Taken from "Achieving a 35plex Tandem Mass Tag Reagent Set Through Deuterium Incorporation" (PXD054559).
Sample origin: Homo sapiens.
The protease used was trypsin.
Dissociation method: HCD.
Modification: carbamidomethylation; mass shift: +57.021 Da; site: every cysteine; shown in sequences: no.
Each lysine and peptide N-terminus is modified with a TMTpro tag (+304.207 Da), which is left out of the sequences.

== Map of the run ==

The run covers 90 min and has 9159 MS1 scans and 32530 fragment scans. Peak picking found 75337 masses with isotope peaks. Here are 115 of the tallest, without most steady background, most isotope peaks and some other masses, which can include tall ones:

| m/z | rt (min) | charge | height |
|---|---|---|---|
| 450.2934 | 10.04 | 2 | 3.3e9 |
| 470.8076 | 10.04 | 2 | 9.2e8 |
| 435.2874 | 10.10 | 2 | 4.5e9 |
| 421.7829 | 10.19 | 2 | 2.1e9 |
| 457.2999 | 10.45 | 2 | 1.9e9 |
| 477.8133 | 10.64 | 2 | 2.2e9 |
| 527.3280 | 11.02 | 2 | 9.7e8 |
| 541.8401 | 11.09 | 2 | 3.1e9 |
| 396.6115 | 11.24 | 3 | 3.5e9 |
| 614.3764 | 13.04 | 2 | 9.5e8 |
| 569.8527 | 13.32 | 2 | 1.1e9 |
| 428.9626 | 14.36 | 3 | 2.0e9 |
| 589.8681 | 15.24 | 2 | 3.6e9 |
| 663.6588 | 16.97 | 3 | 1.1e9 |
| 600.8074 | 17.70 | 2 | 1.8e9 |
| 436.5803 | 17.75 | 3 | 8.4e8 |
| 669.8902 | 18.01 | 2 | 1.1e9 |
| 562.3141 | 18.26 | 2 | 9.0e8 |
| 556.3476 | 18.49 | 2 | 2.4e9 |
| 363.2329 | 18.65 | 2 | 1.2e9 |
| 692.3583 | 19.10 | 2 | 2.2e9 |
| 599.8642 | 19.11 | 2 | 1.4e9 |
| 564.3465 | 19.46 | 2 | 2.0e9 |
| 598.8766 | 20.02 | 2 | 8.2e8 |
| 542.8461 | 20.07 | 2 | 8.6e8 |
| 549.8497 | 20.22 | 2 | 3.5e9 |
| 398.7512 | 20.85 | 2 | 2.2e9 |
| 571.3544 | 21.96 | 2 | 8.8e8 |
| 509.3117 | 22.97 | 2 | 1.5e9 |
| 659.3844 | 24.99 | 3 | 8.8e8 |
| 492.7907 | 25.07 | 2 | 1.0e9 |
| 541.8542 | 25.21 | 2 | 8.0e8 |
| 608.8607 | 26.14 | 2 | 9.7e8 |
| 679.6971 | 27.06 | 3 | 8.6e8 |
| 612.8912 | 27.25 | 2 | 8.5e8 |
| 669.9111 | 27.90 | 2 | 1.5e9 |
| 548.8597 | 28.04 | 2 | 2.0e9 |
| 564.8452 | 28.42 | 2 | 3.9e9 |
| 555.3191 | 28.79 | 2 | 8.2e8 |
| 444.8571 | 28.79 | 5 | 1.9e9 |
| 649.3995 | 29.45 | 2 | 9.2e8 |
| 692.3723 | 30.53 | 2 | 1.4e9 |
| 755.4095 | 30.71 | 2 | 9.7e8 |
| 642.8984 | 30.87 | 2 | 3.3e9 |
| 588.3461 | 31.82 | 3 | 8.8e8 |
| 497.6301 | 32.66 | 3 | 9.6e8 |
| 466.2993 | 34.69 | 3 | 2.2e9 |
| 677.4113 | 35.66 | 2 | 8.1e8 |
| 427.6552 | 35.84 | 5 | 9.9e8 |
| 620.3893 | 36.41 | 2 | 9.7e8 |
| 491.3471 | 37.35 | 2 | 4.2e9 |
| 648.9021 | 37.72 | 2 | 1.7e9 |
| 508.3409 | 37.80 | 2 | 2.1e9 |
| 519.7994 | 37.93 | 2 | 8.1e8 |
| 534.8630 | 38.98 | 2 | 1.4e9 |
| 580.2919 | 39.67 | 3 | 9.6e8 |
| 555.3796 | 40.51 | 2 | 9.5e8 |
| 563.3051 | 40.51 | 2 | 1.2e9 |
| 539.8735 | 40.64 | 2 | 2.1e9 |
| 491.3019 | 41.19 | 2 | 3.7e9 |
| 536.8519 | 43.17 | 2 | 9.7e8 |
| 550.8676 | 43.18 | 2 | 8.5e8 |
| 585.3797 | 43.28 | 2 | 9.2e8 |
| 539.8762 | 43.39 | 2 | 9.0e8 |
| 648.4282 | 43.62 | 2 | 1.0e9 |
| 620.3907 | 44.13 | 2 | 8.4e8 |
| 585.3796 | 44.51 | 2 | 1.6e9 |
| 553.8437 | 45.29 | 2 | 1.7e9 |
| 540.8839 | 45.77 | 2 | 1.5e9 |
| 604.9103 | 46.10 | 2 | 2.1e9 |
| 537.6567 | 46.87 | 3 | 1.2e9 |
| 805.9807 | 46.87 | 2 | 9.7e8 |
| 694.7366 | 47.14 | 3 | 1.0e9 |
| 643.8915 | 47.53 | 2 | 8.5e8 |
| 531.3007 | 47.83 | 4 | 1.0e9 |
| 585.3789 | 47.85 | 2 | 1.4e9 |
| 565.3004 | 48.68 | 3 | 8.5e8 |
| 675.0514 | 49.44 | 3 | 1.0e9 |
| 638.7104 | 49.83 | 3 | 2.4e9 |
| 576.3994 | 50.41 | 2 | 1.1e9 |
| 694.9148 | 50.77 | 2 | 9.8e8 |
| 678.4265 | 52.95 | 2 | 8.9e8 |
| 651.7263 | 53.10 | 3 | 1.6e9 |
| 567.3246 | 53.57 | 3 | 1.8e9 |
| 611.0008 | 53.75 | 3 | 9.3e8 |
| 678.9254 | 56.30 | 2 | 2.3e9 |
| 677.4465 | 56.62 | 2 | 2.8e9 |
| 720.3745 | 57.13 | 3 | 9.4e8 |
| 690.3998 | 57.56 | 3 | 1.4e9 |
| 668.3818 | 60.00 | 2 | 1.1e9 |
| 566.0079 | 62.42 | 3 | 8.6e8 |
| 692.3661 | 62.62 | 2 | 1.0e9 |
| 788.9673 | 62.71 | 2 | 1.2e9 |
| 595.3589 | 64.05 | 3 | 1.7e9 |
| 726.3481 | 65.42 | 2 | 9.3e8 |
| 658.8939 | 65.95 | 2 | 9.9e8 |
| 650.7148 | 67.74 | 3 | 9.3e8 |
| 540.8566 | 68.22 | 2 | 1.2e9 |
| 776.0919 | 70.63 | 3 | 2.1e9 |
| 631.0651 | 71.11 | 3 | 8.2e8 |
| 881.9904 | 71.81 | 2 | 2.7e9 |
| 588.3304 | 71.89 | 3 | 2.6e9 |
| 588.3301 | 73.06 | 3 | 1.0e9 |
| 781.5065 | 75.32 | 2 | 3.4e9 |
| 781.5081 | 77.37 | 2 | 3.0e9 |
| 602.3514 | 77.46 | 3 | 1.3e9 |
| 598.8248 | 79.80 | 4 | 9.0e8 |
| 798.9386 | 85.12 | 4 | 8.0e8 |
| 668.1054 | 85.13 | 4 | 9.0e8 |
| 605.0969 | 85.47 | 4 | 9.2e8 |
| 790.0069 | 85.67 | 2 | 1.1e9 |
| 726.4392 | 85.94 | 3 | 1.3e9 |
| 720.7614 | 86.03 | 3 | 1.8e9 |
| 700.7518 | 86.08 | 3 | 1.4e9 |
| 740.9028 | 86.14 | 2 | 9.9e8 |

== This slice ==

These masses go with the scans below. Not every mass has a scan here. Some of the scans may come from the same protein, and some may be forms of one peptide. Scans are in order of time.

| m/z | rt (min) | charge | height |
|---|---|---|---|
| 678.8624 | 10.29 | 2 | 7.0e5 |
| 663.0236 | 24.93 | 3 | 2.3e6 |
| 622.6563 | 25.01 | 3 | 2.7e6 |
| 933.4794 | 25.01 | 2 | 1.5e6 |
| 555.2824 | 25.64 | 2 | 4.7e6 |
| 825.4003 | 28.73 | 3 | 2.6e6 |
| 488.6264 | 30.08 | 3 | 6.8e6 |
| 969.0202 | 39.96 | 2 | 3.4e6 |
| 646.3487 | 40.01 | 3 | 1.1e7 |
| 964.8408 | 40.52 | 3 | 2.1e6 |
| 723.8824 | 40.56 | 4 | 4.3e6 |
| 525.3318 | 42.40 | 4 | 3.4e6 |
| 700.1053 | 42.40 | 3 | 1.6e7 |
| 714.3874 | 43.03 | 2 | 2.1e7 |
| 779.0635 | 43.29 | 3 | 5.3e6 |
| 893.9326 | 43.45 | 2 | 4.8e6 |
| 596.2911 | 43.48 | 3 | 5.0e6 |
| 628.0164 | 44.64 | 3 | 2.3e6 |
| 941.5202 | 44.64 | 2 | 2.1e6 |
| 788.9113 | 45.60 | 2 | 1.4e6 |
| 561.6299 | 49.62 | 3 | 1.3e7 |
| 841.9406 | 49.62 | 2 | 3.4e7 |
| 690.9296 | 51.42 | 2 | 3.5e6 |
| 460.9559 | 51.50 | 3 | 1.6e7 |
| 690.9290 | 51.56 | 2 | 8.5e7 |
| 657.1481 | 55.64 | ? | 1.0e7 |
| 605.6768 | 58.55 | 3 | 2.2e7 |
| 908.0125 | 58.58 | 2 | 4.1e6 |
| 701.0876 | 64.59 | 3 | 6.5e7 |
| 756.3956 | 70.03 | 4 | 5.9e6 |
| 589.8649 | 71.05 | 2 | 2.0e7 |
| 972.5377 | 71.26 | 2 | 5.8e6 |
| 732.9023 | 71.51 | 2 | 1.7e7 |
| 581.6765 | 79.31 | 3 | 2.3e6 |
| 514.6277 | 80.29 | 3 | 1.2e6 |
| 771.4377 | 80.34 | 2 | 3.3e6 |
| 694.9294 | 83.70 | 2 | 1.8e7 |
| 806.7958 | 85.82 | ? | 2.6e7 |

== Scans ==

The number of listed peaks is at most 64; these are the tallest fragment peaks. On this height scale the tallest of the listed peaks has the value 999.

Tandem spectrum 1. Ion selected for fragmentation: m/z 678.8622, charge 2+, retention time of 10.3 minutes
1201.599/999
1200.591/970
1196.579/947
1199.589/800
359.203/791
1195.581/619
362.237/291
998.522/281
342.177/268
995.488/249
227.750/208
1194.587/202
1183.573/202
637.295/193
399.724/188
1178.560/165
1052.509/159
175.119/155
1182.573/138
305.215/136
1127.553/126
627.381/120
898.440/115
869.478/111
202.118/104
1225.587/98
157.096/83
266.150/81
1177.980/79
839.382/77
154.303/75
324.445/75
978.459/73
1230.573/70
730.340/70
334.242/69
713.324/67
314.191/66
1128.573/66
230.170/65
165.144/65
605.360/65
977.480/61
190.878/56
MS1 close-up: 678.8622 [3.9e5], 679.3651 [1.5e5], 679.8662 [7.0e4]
First choice: GPPANGAEPSR, 0.99
Source protein: Serine/threonine-protein kinase A-Raf (ARAF, P10398)
Ion assignments:
- 175.119: y1
- 359.203: y3
- 730.340: y7
- 898.440: y9
- 995.488: y10
- 362.237: b1
- 627.381: b4
- 869.478: b7
- 998.522: b8
- 342.177: y3-NH3
- 713.324: y7-NH3
- 977.480: y10-H2O
- 978.459: y10-NH3
- 334.242: a1
- 266.150: int(PPA)
- 305.215: intact tag

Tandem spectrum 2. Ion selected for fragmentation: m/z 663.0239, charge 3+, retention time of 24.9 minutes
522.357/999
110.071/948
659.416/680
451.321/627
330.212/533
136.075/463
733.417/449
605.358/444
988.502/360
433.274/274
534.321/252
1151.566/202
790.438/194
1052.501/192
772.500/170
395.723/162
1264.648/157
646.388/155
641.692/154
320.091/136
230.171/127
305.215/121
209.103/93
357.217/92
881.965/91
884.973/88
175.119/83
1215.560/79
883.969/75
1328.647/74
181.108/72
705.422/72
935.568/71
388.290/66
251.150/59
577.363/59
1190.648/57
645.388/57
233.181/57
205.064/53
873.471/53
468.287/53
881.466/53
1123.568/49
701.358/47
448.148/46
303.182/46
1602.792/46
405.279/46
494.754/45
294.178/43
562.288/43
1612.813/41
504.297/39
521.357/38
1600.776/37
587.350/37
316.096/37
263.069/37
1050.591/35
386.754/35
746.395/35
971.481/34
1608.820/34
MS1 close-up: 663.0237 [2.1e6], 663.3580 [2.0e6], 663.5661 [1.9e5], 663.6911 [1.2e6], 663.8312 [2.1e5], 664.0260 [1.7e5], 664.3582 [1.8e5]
First choice: QTAQGM(+15.99)DYLHAK, 0.99
Source protein: Serine/threonine-protein kinase A-Raf (ARAF, P10398) (or a close relative)
Ion assignments:
- 451.321: y1
- 522.357: y2
- 659.416: y3
- 330.212: y3^2
- 772.500: y4
- 386.754: y4^2
- 935.568: y5
- 468.287: y5^2
- 1050.591: y6
- 433.274: b1
- 534.321: b2
- 605.358: b3
- 733.417: b4
- 790.438: b5
- 1052.501: b7
- 1215.560: b8
- 1328.647: b9
- 1190.648: y8-CH4SO
- 587.350: b3-H2O
- 873.471: b6-CH4SO
- 988.502: b7-CH4SO
- 1151.566: b8-CH4SO
- 1264.648: b9-CH4SO
- 405.279: a1
- 577.363: a3
- 705.422: a4
- 641.692: prec-CH4SO^3
- 181.108: int(HA-CO)
- 205.064: int(GM(+15.99))
- 209.103: int(HA)
- 251.150: int(LH)
- 263.069: int(M(+15.99)D)
- 320.091: int(GM(+15.99)D)
- 448.148: int(QGM(+15.99)D)
- 110.071: H immonium
- 136.075: Y immonium
- 305.215: intact tag

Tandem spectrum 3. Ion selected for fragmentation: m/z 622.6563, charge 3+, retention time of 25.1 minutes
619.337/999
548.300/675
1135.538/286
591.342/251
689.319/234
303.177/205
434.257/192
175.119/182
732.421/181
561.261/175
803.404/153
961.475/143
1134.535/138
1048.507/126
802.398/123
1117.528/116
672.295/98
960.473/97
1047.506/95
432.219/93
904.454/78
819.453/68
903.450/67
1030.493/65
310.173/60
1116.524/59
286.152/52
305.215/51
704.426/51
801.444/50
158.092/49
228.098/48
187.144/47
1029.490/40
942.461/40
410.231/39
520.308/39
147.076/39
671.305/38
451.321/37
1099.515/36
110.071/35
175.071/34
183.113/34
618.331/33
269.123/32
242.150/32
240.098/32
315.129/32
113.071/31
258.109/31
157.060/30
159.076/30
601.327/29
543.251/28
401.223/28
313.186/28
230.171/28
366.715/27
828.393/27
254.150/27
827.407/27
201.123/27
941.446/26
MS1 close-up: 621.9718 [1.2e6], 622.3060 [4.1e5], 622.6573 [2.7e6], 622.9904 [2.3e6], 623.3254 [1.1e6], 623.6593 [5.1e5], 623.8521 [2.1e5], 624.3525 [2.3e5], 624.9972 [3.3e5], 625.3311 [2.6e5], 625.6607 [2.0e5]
First choice: ENALSSGTLQEEQR, 0.99
Source protein: A-kinase anchor protein 13 (AKAP13, Q12802)
Ion assignments:
- 175.119: y1
- 303.177: y2
- 432.219: y3
- 561.261: y4
- 689.319: y5
- 802.398: y6
- 903.450: y7
- 960.473: y8
- 1047.506: y9
- 1134.535: y10
- 434.257: b1
- 548.300: b2
- 619.337: b3
- 732.421: b4
- 819.453: b5
- 158.092: y1-NH3
- 286.152: y2-NH3
- 543.251: y4-H2O
- 671.305: y5-H2O
- 672.295: y5-NH3
- 942.461: y8-H2O
- 1029.490: y9-H2O
- 1116.524: y10-H2O
- 601.327: b3-H2O
- 801.444: b5-H2O
- 520.308: a2
- 591.342: a3
- 704.426: a4
- 147.076: int(SS-CO)
- 157.060: int(SS-H2O)
- 159.076: int(GT)
- 175.071: int(SS)
- 183.113: int(LS-H2O)
- 201.123: int(LS)
- 240.098: int(QE-H2O)
- 242.150: int(LQ)
- 258.109: int(QE)
- 305.215: intact tag

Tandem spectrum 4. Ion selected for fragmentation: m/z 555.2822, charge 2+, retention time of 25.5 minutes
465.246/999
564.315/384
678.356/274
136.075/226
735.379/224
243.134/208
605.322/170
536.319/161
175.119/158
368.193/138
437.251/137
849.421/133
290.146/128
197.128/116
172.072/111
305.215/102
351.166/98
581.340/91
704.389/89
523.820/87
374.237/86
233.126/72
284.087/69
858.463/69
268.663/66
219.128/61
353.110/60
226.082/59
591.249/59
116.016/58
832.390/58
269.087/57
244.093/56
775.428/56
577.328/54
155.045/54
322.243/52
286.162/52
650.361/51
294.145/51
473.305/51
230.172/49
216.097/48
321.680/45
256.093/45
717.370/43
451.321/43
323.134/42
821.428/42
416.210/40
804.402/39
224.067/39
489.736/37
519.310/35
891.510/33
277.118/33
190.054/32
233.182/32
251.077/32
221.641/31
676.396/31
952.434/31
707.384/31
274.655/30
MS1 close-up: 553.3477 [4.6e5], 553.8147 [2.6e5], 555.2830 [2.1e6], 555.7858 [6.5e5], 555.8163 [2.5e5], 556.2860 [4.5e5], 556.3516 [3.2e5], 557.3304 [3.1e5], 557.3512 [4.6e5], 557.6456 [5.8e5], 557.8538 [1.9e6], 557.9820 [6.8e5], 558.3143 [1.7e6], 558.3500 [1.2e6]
First choice: CVNGNEL, 0.85 or none of these, 0.15
Source protein: Mini-chromosome maintenance complex-binding protein (MCMBP, Q9BTE3)
Ion assignments:
- 465.246: b1
- 564.315: b2
- 678.356: b3
- 735.379: b4
- 849.421: b5
- 243.134: y2-H2O
- 717.370: b4-H2O
- 832.390: b5-NH3
- 437.251: a1
- 536.319: a2
- 650.361: a3
- 707.384: a4
- 821.428: a5
- 172.072: int(NG)
- 216.097: int(NE-CO)
- 226.082: int(NE-H2O)
- 244.093: int(NE)
- 305.215: intact tag

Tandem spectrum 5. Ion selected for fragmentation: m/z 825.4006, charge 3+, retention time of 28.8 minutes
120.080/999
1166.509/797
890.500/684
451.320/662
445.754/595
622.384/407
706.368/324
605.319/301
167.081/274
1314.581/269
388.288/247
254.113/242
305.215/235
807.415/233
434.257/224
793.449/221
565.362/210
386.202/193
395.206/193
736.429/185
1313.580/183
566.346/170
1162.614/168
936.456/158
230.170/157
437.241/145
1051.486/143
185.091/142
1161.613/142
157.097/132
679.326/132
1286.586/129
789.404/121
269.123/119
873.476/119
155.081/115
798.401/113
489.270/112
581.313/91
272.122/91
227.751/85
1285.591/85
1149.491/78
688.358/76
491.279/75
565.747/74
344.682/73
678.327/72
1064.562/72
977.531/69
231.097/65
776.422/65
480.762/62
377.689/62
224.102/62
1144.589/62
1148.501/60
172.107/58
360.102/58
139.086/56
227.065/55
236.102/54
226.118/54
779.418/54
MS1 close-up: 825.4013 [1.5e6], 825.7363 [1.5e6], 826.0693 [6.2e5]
First choice: EGNTTEDDFPSSPGNGNK, 0.99
Source protein: Pre-mRNA-splicing regulator WTAP (WTAP, Q15007)
Ion assignments:
- 451.320: y1
- 565.362: y2
- 622.384: y3
- 736.429: y4
- 793.449: y5
- 890.500: y6
- 445.754: y6^2
- 977.531: y7
- 489.270: y7^2
- 1064.562: y8
- 1161.613: y9
- 581.313: y9^2
- 434.257: b1
- 491.279: b2
- 605.319: b3
- 706.368: b4
- 807.415: b5
- 936.456: b6
- 1051.486: b7
- 1166.509: b8
- 1313.580: b9
- 776.422: y5-NH3
- 873.476: y6-NH3
- 437.241: y6-NH3^2
- 1144.589: y9-NH3
- 688.358: b4-H2O
- 789.404: b5-H2O
- 1148.501: b8-H2O
- 1149.491: b8-NH3
- 779.418: a5
- 1285.591: a9
- 155.081: int(PG)
- 157.097: int(PS-CO)
- 167.081: int(PS-H2O)
- 185.091: int(PS)
- 231.097: int(TE)
- 254.113: int(PSS-H2O)
- 269.123: int(PGN)
- 272.122: int(PSS)
- 360.102: int(EDD)
- 120.080: F immonium
- 305.215: intact tag
- 1162.614: y9 iso1
- 1286.586: a9 iso1
- 1314.581: b9 iso1

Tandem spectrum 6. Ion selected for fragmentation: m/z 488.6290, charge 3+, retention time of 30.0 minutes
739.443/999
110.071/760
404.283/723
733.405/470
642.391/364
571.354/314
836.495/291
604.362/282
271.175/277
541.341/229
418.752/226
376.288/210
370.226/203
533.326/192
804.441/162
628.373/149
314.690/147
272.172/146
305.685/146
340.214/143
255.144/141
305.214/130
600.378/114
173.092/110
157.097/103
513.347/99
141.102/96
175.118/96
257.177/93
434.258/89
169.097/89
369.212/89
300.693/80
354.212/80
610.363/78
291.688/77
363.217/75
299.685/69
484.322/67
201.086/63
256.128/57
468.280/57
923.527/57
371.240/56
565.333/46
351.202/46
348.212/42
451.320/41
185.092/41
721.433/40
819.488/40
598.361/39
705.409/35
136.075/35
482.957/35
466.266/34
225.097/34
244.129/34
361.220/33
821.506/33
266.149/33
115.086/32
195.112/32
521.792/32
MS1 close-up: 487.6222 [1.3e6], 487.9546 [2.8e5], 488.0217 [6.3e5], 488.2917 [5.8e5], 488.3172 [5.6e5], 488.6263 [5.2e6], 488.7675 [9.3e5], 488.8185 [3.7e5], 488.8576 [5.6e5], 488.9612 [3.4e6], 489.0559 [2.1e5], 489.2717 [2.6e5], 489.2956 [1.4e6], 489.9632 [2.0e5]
First choice: VHSPPASLVPR, 0.99
Source protein: Mini-chromosome maintenance complex-binding protein (MCMBP, Q9BTE3)
Ion assignments:
- 175.118: y1
- 272.172: y2
- 371.240: y3
- 484.322: y4
- 571.354: y5
- 642.391: y6
- 739.443: y7
- 370.226: y7^2
- 836.495: y8
- 418.752: y8^2
- 923.527: y9
- 404.283: b1
- 541.341: b2
- 271.175: b2^2
- 628.373: b3
- 314.690: b3^2
- 363.217: b4^2
- 255.144: y2-NH3
- 354.212: y3-NH3
- 721.433: y7-H2O
- 361.220: y7-H2O^2
- 521.792: y10-H2O^2
- 610.363: b3-H2O
- 305.685: b3-H2O^2
- 376.288: a1
- 513.347: a2
- 600.378: a3
- 141.102: int(PA-CO)
- 157.097: int(SP-CO)
- 169.097: int(PA)
- 185.092: int(SP)
- 195.112: int(PP)
- 225.097: int(HS)
- 256.128: int(PAS)
- 266.149: int(PPA)
- 369.212: int(PASL)
- 466.266: int(PPASL)
- 468.280: int(PASLV)
- 565.333: int(PPASLV)
- 110.071: H immonium
- 305.214: intact tag

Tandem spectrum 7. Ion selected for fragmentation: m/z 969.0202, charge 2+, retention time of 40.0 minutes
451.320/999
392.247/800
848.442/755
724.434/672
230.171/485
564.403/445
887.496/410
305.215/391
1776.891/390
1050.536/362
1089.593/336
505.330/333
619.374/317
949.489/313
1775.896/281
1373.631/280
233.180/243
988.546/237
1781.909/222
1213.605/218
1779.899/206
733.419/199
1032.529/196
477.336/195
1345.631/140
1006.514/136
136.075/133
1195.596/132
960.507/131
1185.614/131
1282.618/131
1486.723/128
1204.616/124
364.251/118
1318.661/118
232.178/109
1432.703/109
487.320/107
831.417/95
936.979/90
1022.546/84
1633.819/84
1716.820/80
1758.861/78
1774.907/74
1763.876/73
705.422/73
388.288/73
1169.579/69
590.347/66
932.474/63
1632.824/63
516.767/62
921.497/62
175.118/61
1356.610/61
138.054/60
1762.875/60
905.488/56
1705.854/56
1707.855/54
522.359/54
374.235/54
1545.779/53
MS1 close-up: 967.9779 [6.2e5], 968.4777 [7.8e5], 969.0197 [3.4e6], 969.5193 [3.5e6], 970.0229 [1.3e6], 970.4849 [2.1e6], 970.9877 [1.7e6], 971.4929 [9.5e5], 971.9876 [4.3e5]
First choice: SINNDTTYCIK, 0.99
Source protein: Endoribonuclease LACTB2 (LACTB2, Q53H82)
Ion assignments:
- 451.320: y1
- 564.403: y2
- 724.434: y3
- 887.496: y4
- 988.546: y5
- 1089.593: y6
- 1204.616: y7
- 1318.661: y8
- 1432.703: y9
- 1545.779: y10
- 392.247: b1
- 505.330: b2
- 619.374: b3
- 733.419: b4
- 848.442: b5
- 949.489: b6
- 1050.536: b7
- 1213.605: b8
- 1373.631: b9
- 1486.723: b10
- 487.320: b2-H2O
- 831.417: b5-NH3
- 1032.529: b7-H2O
- 1195.596: b8-H2O
- 1356.610: b9-NH3
- 364.251: a1
- 477.336: a2
- 705.422: a4
- 921.497: a6
- 1022.546: a7
- 1185.614: a8
- 1345.631: a9
- 960.507: prec-NH3^2
- 136.075: Y immonium
- 305.215: intact tag

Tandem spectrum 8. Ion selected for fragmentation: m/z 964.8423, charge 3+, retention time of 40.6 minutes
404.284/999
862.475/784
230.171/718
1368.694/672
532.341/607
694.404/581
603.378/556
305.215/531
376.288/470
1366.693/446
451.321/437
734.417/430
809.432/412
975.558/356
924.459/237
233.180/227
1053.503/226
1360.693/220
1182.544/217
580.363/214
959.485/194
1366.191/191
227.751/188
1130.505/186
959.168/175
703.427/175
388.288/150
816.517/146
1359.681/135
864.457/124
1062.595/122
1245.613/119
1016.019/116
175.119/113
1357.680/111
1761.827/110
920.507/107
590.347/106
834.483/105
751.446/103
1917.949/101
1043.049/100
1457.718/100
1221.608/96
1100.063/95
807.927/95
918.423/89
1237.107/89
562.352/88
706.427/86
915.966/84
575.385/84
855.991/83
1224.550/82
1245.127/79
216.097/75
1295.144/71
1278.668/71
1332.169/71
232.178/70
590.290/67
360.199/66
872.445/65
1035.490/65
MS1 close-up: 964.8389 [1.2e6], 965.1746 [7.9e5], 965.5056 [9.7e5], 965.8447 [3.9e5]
First choice: VQAMQISSEKEEDDNEK, 0.99
Source protein: Protein CDV3 homolog (CDV3, Q9UKY7)
Ion assignments:
- 451.321: y1
- 580.363: y2
- 694.404: y3
- 809.432: y4
- 924.459: y5
- 1053.503: y6
- 1182.544: y7
- 807.927: y8^2
- 872.445: y9^2
- 915.966: y10^2
- 1917.949: y11
- 959.485: y11^2
- 1016.019: y12^2
- 1245.127: y16^2
- 404.284: b1
- 532.341: b2
- 603.378: b3
- 734.417: b4
- 862.475: b5
- 975.558: b6
- 1062.595: b7
- 1278.668: b9
- 855.991: b10^2
- 920.507: b11^2
- 1100.063: b14^2
- 1221.608: b16^2
- 562.352: y2-H2O
- 1035.490: y6-H2O
- 376.288: a1
- 575.385: a3
- 706.427: a4
- 834.483: a5
- 959.168: prec-NH3^3
- 305.215: intact tag

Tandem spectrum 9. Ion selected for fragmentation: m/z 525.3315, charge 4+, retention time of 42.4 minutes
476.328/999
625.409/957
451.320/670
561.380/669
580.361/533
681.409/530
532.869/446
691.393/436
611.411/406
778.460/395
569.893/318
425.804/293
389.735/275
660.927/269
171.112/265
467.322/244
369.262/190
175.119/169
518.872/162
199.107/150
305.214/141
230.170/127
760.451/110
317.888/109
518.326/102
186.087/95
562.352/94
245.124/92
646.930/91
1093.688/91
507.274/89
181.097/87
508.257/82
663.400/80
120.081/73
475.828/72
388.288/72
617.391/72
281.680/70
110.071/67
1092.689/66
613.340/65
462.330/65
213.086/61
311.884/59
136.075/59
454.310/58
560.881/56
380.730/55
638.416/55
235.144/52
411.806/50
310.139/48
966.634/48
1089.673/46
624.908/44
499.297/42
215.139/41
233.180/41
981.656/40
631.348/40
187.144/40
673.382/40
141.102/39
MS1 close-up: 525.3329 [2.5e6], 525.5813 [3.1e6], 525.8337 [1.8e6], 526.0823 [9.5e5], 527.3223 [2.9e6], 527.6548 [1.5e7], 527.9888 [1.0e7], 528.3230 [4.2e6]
First choice: KITIGQAPTEK, 0.99
Source protein: C-1-tetrahydrofolate synthase, cytoplasmic (MTHFD1, P11586)
Ion assignments:
- 451.320: y1
- 580.361: y2
- 681.409: y3
- 778.460: y4
- 389.735: y4^2
- 369.262: b1^2
- 425.804: b2^2
- 476.328: b3^2
- 532.869: b4^2
- 561.380: b5^2
- 625.409: b6^2
- 660.927: b7^2
- 562.352: y2-H2O
- 281.680: y2-H2O^2
- 663.400: y3-H2O
- 760.451: y4-H2O
- 380.730: y4-H2O^2
- 467.322: b3-H2O^2
- 171.112: int(IG)
- 181.097: int(PT-H2O)
- 186.087: int(GQ)
- 187.144: int(IT-CO)
- 199.107: int(PT)
- 215.139: int(IT)
- 305.214: intact tag

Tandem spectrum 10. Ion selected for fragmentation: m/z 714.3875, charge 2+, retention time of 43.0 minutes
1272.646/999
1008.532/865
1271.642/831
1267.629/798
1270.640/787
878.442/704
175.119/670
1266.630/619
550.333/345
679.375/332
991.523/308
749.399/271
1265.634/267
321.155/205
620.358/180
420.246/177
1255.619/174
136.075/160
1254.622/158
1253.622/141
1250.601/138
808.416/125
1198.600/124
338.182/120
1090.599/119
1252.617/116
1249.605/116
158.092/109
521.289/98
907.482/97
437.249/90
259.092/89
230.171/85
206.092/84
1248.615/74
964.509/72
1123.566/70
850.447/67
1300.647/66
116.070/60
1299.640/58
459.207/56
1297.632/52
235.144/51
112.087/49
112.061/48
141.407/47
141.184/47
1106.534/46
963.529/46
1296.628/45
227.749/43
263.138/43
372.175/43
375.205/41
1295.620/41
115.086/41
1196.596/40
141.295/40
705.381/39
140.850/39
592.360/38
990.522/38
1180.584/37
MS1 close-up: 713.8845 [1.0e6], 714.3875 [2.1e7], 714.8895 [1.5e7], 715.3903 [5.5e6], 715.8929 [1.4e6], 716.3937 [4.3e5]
First choice: DTVEEIVYR, 0.99
Source protein: Chromodomain-helicase-DNA-binding protein 1-like (CHD1L, Q86WJ1)
Ion assignments:
- 175.119: y1
- 338.182: y2
- 437.249: y3
- 550.333: y4
- 679.375: y5
- 808.416: y6
- 907.482: y7
- 1008.532: y8
- 420.246: b1
- 521.289: b2
- 620.358: b3
- 749.399: b4
- 878.442: b5
- 991.523: b6
- 1090.599: b7
- 158.092: y1-NH3
- 321.155: y2-NH3
- 990.522: y8-H2O
- 592.360: a3
- 850.447: a5
- 963.529: a6
- 705.381: prec-H2O^2
- 235.144: int(VY-CO)
- 259.092: int(EE)
- 263.138: int(VY)
- 372.175: int(EEI)
- 459.207: int(TVEE)
- 112.087: R-NH3 immonium
- 136.075: Y immonium

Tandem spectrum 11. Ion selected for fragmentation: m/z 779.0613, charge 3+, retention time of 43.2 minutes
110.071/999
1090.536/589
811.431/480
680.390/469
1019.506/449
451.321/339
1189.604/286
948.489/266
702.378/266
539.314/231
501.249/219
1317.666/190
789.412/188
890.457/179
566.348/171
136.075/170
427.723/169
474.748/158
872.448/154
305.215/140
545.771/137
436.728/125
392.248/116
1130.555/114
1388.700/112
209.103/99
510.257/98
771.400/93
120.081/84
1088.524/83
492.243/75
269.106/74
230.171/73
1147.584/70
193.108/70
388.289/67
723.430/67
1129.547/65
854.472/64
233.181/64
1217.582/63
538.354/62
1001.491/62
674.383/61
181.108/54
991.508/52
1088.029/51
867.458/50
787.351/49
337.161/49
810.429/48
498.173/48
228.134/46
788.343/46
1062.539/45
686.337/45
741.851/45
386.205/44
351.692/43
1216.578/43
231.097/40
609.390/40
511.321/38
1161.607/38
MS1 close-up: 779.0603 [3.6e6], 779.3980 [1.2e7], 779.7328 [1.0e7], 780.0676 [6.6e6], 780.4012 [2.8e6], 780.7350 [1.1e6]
First choice: AETFGGFDSHQMNASK, 0.99
Source protein: A-kinase anchor protein 13 (AKAP13, Q12802)
Ion assignments:
- 451.321: y1
- 538.354: y2
- 609.390: y3
- 723.430: y4
- 854.472: y5
- 810.429: b5
- 867.458: b6
- 1129.547: b8
- 1216.578: b9
- 1189.604: y8-NH3
- 110.071: H immonium
- 120.081: F immonium
- 305.215: intact tag
- 1217.582: b9 iso1

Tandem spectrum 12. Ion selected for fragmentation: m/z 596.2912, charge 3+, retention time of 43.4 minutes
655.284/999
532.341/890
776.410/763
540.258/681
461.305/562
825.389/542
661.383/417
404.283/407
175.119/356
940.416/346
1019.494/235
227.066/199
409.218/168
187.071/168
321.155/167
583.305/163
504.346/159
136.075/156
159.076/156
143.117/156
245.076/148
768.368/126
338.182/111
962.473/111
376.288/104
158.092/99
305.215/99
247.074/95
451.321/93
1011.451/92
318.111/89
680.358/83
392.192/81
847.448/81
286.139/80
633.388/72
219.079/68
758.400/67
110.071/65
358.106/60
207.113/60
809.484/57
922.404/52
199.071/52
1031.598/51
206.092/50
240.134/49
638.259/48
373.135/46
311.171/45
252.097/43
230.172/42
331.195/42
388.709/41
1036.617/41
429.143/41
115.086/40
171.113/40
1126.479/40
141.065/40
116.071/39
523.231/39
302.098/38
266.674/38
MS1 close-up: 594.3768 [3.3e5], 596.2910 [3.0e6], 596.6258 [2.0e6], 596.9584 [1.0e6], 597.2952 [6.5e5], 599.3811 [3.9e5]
First choice: VGAEDADGIDMAYR, 0.99
Source protein: Alanine--tRNA ligase, cytoplasmic (AARS1, P49588)
Ion assignments:
- 175.119: y1
- 338.182: y2
- 409.218: y3
- 540.258: y4
- 655.284: y5
- 768.368: y6
- 825.389: y7
- 940.416: y8
- 1011.451: y9
- 1126.479: y10
- 404.283: b1
- 461.305: b2
- 532.341: b3
- 661.383: b4
- 776.410: b5
- 847.448: b6
- 962.473: b7
- 1019.494: b8
- 158.092: y1-NH3
- 321.155: y2-NH3
- 392.192: y3-NH3
- 523.231: y4-NH3
- 638.259: y5-NH3
- 922.404: y8-H2O
- 758.400: b5-H2O
- 376.288: a1
- 504.346: a3
- 633.388: a4
- 143.117: int(GI-CO)
- 159.076: int(DA-CO)
- 171.113: int(GI)
- 187.071: int(DA)
- 219.079: int(DM-CO)
- 227.066: int(ED-H2O)
- 245.076: int(ED)
- 247.074: int(DM)
- 286.139: int(DGI)
- 302.098: int(DAD)
- 318.111: int(DMA)
- 373.135: int(GAED)
- 136.075: Y immonium
- 305.215: intact tag

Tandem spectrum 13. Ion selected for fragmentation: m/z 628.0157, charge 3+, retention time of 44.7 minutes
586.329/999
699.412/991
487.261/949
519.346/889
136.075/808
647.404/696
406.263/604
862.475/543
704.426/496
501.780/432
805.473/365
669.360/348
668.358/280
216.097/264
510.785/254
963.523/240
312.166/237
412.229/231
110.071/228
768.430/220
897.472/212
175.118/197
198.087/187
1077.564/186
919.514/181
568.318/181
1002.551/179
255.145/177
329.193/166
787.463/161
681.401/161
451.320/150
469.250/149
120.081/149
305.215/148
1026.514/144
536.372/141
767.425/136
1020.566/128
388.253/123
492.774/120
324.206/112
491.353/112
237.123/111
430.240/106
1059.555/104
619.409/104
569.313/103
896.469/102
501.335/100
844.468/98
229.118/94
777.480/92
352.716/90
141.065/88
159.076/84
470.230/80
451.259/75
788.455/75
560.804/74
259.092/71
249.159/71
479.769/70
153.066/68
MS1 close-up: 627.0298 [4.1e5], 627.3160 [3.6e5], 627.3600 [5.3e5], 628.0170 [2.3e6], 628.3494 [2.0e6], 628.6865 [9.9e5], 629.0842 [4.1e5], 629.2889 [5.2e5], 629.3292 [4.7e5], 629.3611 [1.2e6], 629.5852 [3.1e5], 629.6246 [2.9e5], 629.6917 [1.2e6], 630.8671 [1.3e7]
First choice: TLQGTNTYLVGTGPR, 0.99
Source protein: Endoribonuclease LACTB2 (LACTB2, Q53H82)
Ion assignments:
- 175.118: y1
- 329.193: y3
- 430.240: y4
- 487.261: y5
- 586.329: y6
- 699.412: y7
- 862.475: y8
- 963.523: y9
- 1077.564: y10
- 406.263: b1
- 519.346: b2
- 647.404: b3
- 704.426: b4
- 805.473: b5
- 919.514: b6
- 1020.566: b7
- 255.145: y2-NH3
- 312.166: y3-NH3
- 412.229: y4-H2O
- 469.250: y5-H2O
- 470.230: y5-NH3
- 568.318: y6-H2O
- 681.401: y7-H2O
- 844.468: y8-H2O
- 1059.555: y10-H2O
- 501.335: b2-H2O
- 787.463: b5-H2O
- 1002.551: b7-H2O
- 491.353: a2
- 619.409: a3
- 777.480: a5
- 141.065: int(GT-H2O)
- 159.076: int(GT)
- 198.087: int(TN-H2O)
- 216.097: int(TN)
- 136.075: Y immonium
- 305.215: intact tag

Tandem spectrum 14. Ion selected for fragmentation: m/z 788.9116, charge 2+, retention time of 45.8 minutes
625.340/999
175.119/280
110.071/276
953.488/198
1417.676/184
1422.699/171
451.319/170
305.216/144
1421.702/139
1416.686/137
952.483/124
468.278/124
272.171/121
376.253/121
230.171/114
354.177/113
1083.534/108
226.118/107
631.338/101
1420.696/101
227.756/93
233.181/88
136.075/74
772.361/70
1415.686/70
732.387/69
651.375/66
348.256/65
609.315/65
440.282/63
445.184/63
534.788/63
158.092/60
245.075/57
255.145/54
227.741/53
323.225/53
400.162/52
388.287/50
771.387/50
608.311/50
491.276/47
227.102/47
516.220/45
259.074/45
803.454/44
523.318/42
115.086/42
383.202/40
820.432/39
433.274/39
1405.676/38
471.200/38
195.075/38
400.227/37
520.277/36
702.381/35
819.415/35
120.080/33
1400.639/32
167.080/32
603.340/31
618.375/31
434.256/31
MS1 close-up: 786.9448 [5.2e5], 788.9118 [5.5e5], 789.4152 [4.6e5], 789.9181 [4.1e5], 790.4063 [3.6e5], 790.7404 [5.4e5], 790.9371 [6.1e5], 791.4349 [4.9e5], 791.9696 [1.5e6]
First choice: AFQWDPQQPR, 0.99
Source protein: WD repeat-containing protein WRAP73 (WRAP73, Q9P2S5)
Ion assignments:
- 175.119: y1
- 272.171: y2
- 400.227: y3
- 625.340: y5
- 376.253: b1
- 523.318: b2
- 651.375: b3
- 952.483: b5
- 158.092: y1-NH3
- 255.145: y2-NH3
- 383.202: y3-NH3
- 608.311: y5-NH3
- 820.432: b4-NH3
- 348.256: a1
- 354.177: int(PQQ)
- 120.080: F immonium
- 305.216: intact tag

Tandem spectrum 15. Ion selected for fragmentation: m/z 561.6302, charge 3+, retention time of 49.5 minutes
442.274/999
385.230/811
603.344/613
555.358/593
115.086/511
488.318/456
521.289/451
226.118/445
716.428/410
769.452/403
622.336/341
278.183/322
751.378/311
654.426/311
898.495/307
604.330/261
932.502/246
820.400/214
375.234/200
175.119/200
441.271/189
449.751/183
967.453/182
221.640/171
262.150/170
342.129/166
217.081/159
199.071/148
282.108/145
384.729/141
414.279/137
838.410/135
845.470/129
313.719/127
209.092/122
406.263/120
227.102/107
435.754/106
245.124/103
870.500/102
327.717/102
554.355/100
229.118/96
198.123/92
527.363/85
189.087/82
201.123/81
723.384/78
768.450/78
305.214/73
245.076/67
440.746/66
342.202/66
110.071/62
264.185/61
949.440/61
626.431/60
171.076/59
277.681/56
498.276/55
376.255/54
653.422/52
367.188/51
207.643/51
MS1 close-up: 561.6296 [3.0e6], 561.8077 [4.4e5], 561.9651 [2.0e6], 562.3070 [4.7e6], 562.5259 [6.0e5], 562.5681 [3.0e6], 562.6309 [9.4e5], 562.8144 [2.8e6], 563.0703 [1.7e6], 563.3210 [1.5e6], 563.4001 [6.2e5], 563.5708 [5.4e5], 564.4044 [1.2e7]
First choice: TDTESELDLISR, 0.99
Source protein: C-1-tetrahydrofolate synthase, cytoplasmic (MTHFD1, P11586)
Ion assignments:
- 175.119: y1
- 262.150: y2
- 375.234: y3
- 488.318: y4
- 603.344: y5
- 716.428: y6
- 845.470: y7
- 932.502: y8
- 406.263: b1
- 521.289: b2
- 622.336: b3
- 751.378: b4
- 838.410: b5
- 967.453: b6
- 245.124: y2-NH3
- 604.330: b3-H2O
- 820.400: b5-H2O
- 949.440: b6-H2O
- 723.384: a4
- 342.202: int(LDL)
- 305.214: intact tag

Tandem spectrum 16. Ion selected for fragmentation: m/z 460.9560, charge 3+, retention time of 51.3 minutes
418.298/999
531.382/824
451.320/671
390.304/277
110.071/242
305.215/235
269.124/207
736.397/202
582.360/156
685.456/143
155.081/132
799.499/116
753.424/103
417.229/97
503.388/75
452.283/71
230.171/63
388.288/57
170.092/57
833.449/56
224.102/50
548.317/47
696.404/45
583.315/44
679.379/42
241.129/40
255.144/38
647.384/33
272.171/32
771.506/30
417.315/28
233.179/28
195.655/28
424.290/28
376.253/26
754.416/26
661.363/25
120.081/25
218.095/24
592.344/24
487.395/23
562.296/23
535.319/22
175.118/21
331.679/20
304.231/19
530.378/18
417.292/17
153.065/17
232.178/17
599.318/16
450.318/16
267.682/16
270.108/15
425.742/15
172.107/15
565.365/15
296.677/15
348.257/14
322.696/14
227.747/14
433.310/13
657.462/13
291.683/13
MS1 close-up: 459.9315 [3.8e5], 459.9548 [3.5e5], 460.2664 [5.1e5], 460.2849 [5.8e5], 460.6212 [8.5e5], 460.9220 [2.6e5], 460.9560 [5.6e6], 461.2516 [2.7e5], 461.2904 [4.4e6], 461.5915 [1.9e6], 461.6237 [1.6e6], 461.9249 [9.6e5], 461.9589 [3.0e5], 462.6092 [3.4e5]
First choice: ILPGNMK, 0.99
Source protein: Alanine--tRNA ligase, cytoplasmic (AARS1, P49588)
Ion assignments:
- 451.320: y1
- 582.360: y2
- 291.683: y2^2
- 696.404: y3
- 753.424: y4
- 425.742: y5^2
- 418.298: b1
- 531.382: b2
- 685.456: b4
- 799.499: b5
- 433.310: y1-H2O
- 679.379: y3-NH3
- 736.397: y4-NH3
- 833.449: y5-NH3
- 417.229: y5-NH3^2
- 390.304: a1
- 503.388: a2
- 657.462: a4
- 771.506: a5
- 155.081: int(PG)
- 269.124: int(PGN)
- 305.215: intact tag

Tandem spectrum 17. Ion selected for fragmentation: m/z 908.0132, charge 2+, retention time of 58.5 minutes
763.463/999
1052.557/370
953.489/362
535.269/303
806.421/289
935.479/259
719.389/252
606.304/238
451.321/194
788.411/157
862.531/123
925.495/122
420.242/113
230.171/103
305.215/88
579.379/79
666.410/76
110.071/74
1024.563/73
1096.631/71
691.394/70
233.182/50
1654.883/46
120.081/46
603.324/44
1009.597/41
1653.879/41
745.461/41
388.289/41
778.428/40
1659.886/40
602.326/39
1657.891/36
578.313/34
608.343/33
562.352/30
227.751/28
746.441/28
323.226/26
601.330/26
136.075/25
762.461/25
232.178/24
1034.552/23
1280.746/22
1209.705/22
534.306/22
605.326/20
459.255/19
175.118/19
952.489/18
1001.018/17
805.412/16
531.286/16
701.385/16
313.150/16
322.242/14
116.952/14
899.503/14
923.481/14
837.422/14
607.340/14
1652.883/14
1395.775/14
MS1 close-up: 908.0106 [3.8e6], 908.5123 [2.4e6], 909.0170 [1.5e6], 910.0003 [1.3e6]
First choice: DDALSFVPSQK, 0.99
Source protein: A-kinase anchor protein 13 (AKAP13, Q12802)
Ion assignments:
- 451.321: y1
- 579.379: y2
- 666.410: y3
- 763.463: y4
- 862.531: y5
- 1009.597: y6
- 1096.631: y7
- 1209.705: y8
- 1280.746: y9
- 1395.775: y10
- 420.242: b1
- 535.269: b2
- 606.304: b3
- 719.389: b4
- 806.421: b5
- 953.489: b6
- 1052.557: b7
- 562.352: y2-NH3
- 746.441: y4-NH3
- 701.385: b4-H2O
- 788.411: b5-H2O
- 935.479: b6-H2O
- 1034.552: b7-H2O
- 578.313: a3
- 691.394: a4
- 778.428: a5
- 925.495: a6
- 1024.563: a7
- 899.503: prec-NH3^2
- 313.150: int(PSQ)
- 120.081: F immonium
- 305.215: intact tag

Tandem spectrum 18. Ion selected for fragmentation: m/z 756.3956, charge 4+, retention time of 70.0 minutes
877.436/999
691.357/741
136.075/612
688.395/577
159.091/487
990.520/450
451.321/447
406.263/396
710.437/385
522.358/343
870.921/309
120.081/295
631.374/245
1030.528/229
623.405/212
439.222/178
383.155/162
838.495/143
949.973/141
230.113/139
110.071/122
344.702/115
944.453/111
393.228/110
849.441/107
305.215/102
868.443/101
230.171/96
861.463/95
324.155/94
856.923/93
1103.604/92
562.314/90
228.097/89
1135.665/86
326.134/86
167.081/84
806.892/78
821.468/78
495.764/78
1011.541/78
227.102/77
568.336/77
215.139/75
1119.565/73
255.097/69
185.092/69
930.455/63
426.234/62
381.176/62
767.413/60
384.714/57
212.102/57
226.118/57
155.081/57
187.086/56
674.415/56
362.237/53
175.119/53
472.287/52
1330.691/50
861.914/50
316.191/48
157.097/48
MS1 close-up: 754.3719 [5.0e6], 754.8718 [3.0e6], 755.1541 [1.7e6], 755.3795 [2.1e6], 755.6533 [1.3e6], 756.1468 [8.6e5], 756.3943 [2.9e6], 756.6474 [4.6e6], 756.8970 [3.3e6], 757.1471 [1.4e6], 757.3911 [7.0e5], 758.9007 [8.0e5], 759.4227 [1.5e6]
First choice: TPQGPPEIYSDTQFPSLQSTAK with a sodium ion in place of a proton (+21.982 Da); the site is not settled, 0.90
Source protein: Protein CDV3 homolog (CDV3, Q9UKY7)
Ion assignments:
- 451.321: y1
- 522.358: y2
- 623.405: y3
- 710.437: y4
- 838.495: y5
- 1135.665: y8
- 568.336: y8^2
- 868.443: y13^2
- 949.973: y14^2
- 1119.565: y17^2
- 406.263: b1
- 631.374: b3
- 688.395: b4
- 1011.541: b7
- 821.468: y5-NH3
- 324.155: int(PPE)
- 381.176: int(GPPE)
- 426.234: int(PSLQ)
- 120.081: F immonium
- 136.075: Y immonium
- 305.215: intact tag

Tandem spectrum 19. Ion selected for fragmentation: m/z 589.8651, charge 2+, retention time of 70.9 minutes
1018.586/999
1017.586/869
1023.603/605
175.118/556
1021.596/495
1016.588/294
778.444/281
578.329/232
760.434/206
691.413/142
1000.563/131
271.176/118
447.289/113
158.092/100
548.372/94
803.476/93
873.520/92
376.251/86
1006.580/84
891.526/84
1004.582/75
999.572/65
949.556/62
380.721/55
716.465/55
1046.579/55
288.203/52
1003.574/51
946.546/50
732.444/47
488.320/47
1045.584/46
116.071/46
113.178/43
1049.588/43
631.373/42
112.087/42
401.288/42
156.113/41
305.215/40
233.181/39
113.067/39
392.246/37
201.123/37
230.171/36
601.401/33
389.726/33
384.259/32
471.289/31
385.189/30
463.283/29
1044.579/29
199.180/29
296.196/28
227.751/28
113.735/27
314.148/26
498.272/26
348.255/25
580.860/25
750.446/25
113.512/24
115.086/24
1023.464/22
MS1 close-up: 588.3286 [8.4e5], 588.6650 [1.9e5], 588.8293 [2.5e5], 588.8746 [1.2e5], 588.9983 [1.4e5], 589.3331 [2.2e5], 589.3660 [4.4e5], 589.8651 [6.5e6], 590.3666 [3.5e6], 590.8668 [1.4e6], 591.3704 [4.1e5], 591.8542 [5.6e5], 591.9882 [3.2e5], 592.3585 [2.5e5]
First choice: AAMLSLLR, 0.99
Source protein: Inhibitor of nuclear factor kappa-B kinase subunit alpha (CHUK, O15111)
Ion assignments:
- 175.118: y1
- 288.203: y2
- 401.288: y3
- 488.320: y4
- 601.401: y5
- 732.444: y6
- 803.476: y7
- 376.251: b1
- 447.289: b2
- 578.329: b3
- 691.413: b4
- 778.444: b5
- 891.526: b6
- 158.092: y1-NH3
- 271.176: y2-NH3
- 384.259: y3-NH3
- 471.289: y4-NH3
- 760.434: b5-H2O
- 873.520: b6-H2O
- 348.255: a1
- 750.446: a5
- 580.860: prec-H2O^2
- 112.087: R-NH3 immonium
- 305.215: intact tag

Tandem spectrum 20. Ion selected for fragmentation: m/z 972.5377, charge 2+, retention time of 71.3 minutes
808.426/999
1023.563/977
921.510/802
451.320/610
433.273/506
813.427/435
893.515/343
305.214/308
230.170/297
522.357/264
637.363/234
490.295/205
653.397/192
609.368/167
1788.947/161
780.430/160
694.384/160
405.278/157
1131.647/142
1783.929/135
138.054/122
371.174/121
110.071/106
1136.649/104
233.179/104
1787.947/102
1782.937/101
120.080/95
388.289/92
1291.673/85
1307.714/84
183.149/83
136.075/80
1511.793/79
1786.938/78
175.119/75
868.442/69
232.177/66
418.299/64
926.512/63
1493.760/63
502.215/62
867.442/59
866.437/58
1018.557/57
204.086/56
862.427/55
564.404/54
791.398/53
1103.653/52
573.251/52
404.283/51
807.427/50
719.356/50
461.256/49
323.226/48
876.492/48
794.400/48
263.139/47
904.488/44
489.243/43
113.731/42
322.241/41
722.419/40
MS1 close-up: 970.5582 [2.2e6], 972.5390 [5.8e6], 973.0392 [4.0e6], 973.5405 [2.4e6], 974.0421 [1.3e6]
First choice: QGFGNLPICMAK, 0.99
Source protein: C-1-tetrahydrofolate synthase, cytoplasmic (MTHFD1, P11586) (or a close relative)
Ion assignments:
- 451.320: y1
- 522.357: y2
- 653.397: y3
- 813.427: y4
- 926.512: y5
- 1023.563: y6
- 1136.649: y7
- 1307.714: y9
- 1511.793: y11
- 433.273: b1
- 490.295: b2
- 637.363: b3
- 694.384: b4
- 808.426: b5
- 921.510: b6
- 1018.557: b7
- 1131.647: b8
- 1291.673: b9
- 1493.760: b11
- 791.398: b5-NH3
- 904.488: b6-NH3
- 405.278: a1
- 609.368: a3
- 780.430: a5
- 893.515: a6
- 1103.653: a8
- 371.174: int(PIC)
- 502.215: int(PICM)
- 573.251: int(PICMA)
- 120.080: F immonium
- 305.214: intact tag

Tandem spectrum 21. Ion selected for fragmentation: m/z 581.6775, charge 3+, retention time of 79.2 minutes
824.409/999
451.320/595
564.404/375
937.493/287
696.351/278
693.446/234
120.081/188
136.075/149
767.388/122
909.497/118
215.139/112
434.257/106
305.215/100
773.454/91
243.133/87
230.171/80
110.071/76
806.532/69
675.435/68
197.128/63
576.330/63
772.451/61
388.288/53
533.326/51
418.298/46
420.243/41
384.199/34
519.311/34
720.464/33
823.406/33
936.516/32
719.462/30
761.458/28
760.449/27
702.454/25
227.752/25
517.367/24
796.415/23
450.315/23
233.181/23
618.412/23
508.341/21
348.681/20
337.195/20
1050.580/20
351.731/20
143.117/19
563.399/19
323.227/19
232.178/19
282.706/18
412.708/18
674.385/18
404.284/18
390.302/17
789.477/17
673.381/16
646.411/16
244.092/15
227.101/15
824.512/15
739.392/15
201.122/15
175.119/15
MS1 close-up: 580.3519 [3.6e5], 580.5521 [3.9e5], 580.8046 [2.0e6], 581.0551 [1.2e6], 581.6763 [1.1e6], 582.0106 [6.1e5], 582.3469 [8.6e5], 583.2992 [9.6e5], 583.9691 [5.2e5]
First choice: EFDAGIIELK, 0.99
Source protein: Nesprin-1 (SYNE1, Q8NF91)
Ion assignments:
- 451.320: y1
- 564.404: y2
- 282.706: y2^2
- 693.446: y3
- 806.532: y4
- 434.257: b1
- 696.351: b3
- 767.388: b4
- 824.409: b5
- 937.493: b6
- 1050.580: b7
- 675.435: y3-H2O
- 739.392: a4
- 796.415: a5
- 909.497: a6
- 215.139: int(IE-CO)
- 243.133: int(IE)
- 244.092: int(DAG)
- 120.081: F immonium
- 305.215: intact tag

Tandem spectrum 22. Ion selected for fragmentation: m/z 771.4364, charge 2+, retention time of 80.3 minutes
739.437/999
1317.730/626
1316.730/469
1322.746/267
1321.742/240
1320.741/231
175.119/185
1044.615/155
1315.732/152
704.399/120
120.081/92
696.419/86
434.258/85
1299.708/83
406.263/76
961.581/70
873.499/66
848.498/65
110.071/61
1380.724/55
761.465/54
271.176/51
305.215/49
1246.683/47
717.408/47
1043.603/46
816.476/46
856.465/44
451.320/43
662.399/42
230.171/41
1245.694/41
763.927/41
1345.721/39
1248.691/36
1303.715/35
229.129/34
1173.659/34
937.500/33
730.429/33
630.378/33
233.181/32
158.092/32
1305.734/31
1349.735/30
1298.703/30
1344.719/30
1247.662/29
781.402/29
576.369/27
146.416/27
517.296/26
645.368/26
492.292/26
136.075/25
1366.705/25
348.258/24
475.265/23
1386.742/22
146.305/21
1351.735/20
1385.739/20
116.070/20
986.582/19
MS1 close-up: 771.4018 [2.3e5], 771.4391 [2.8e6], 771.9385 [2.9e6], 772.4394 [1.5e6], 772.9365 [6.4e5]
First choice: EM(+15.99)LSVGLGFLR, 0.99
Source protein: Protein LYRIC (MTDH, Q86UE4)
Ion assignments:
- 175.119: y1
- 492.292: y4
- 662.399: y6
- 761.465: y7
- 848.498: y8
- 961.581: y9
- 434.258: b1
- 781.402: b4
- 937.500: b6
- 158.092: y1-NH3
- 271.176: y2-NH3
- 475.265: y4-NH3
- 645.368: y6-NH3
- 1044.615: y10-CH4SO
- 517.296: b2-CH4SO
- 630.378: b3-CH4SO
- 717.408: b4-CH4SO
- 816.476: b5-CH4SO
- 873.499: b6-CH4SO
- 986.582: b7-CH4SO
- 1043.603: b8-CH4SO
- 1349.735: b10-H2O
- 406.263: a1
- 739.437: prec-CH4SO^2
- 120.081: F immonium
- 305.215: intact tag

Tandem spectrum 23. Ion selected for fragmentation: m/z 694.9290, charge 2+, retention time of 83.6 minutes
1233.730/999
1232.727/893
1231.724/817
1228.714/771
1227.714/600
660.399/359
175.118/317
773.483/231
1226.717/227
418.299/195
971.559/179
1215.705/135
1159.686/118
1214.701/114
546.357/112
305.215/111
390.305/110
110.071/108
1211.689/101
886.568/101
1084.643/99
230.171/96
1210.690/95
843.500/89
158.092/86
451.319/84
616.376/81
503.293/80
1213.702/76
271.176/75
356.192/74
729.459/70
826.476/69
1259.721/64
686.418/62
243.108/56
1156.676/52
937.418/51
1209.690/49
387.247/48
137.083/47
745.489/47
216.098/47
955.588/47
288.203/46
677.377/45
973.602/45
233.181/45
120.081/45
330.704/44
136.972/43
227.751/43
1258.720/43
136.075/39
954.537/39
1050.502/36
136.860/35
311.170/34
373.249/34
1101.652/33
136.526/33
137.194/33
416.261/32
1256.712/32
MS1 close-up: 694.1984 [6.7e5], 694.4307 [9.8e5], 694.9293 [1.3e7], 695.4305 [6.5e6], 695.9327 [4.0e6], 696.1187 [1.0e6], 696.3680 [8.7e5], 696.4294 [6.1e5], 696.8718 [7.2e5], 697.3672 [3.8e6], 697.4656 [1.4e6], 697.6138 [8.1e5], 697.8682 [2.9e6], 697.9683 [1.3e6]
First choice: LQNILSQLR, 0.99
Source protein: Chromodomain-helicase-DNA-binding protein 1-like (CHD1L, Q86WJ1)
Ion assignments:
- 175.118: y1
- 288.203: y2
- 416.261: y3
- 503.293: y4
- 616.376: y5
- 729.459: y6
- 843.500: y7
- 971.559: y8
- 418.299: b1
- 546.357: b2
- 660.399: b3
- 773.483: b4
- 886.568: b5
- 973.602: b6
- 1101.652: b7
- 158.092: y1-NH3
- 271.176: y2-NH3
- 826.476: y7-NH3
- 954.537: y8-NH3
- 955.588: b6-H2O
- 1084.643: b7-NH3
- 390.305: a1
- 745.489: a4
- 686.418: prec-NH3^2
- 356.192: int(QNI)
- 305.215: intact tag

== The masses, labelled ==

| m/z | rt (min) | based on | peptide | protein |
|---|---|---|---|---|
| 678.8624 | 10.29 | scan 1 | GPPANGAEPSR | ARAF |
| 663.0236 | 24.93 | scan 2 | QTAQGM(+15.99)DYLHAK | ARAF (or a close relative) |
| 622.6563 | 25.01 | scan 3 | ENALSSGTLQEEQR | AKAP13 |
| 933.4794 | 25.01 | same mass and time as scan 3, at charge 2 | ENALSSGTLQEEQR | AKAP13 |
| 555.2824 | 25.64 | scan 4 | CVNGNEL | MCMBP |
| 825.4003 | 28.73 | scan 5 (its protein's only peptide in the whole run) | EGNTTEDDFPSSPGNGNK | WTAP (rests on one peptide) |
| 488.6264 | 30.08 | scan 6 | VHSPPASLVPR | MCMBP |
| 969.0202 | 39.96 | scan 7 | SINNDTTYCIK | LACTB2 |
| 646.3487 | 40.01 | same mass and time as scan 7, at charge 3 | SINNDTTYCIK | LACTB2 |
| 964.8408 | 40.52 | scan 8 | VQAMQISSEKEEDDNEK | CDV3 |
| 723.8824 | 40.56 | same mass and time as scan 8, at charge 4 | VQAMQISSEKEEDDNEK | CDV3 |
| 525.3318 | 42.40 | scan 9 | KITIGQAPTEK | MTHFD1 |
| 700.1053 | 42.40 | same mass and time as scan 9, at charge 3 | KITIGQAPTEK | MTHFD1 |
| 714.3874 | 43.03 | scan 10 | DTVEEIVYR | CHD1L |
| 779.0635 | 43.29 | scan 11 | AETFGGFDSHQMNASK | AKAP13 |
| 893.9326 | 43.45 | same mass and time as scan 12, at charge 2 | VGAEDADGIDMAYR | AARS1 |
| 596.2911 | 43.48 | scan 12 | VGAEDADGIDMAYR | AARS1 |
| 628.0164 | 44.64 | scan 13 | TLQGTNTYLVGTGPR | LACTB2 |
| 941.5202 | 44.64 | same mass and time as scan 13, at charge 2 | TLQGTNTYLVGTGPR | LACTB2 |
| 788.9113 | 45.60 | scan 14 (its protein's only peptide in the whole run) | AFQWDPQQPR | WRAP73 (rests on one peptide) |
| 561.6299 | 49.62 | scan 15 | TDTESELDLISR | MTHFD1 |
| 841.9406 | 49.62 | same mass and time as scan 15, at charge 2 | TDTESELDLISR | MTHFD1 |
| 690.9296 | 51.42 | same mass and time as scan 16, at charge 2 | ILPGNMK | AARS1 |
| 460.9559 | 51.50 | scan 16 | ILPGNMK | AARS1 |
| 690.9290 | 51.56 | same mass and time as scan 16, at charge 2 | ILPGNMK | AARS1 |
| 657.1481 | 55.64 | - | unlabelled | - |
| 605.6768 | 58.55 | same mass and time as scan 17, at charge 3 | DDALSFVPSQK | AKAP13 |
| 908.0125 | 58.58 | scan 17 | DDALSFVPSQK | AKAP13 |
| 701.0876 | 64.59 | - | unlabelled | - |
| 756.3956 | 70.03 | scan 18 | TPQGPPEIYSDTQFPSLQSTAK + a sodium ion in place of a proton (+21.982 Da) (site open) | CDV3 |
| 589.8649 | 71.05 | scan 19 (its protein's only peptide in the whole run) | AAMLSLLR | CHUK (rests on one peptide) |
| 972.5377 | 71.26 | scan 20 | QGFGNLPICMAK | MTHFD1 (or a close relative) |
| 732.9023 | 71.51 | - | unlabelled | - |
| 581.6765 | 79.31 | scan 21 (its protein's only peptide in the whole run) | EFDAGIIELK | SYNE1 (rests on one peptide) |
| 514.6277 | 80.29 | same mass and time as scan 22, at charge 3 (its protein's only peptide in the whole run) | EM(+15.99)LSVGLGFLR | MTDH (rests on one peptide) |
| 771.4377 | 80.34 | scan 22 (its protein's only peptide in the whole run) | EM(+15.99)LSVGLGFLR | MTDH (rests on one peptide) |
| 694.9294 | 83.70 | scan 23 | LQNILSQLR | CHD1L |
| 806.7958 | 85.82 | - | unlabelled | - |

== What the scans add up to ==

- Scans 1 and 2: 2 peptides of Serine/threonine-protein kinase A-Raf (ARAF, P10398). These scans cover residues 6-16 and 412-423 of its 606 residues. 1 of the peptides could also come from a close relative.
- Scans 3, 11 and 17: 3 peptides of A-kinase anchor protein 13 (AKAP13, Q12802). These scans cover residues 799-809, 939-952 and 2465-2480 of its 2813 residues.
- Scans 4 and 6: 2 peptides of Mini-chromosome maintenance complex-binding protein (MCMBP, Q9BTE3). These scans cover residues 296-306 and 636-642 of its 642 residues.
- Scans 7 and 13: 2 peptides of Endoribonuclease LACTB2 (LACTB2, Q53H82). These scans cover residues 27-41 and 92-102 of its 288 residues.
- Scans 8 and 18: 2 peptides of Protein CDV3 homolog (CDV3, Q9UKY7). These scans cover residues 100-116 and 182-203 of its 258 residues.
- Scans 9, 15 and 20: 3 peptides of C-1-tetrahydrofolate synthase, cytoplasmic (MTHFD1, P11586). These scans cover residues 543-553, 761-772 and 855-866 of its 935 residues. 1 of the peptides could also come from a close relative.
- Scans 10 and 23: 2 peptides of Chromodomain-helicase-DNA-binding protein 1-like (CHD1L, Q86WJ1). These scans cover residues 311-319 and 473-481 of its 897 residues.
- Scans 12 and 16: 2 peptides of Alanine--tRNA ligase, cytoplasmic (AARS1, P49588). These scans cover residues 166-172 and 283-296 of its 968 residues.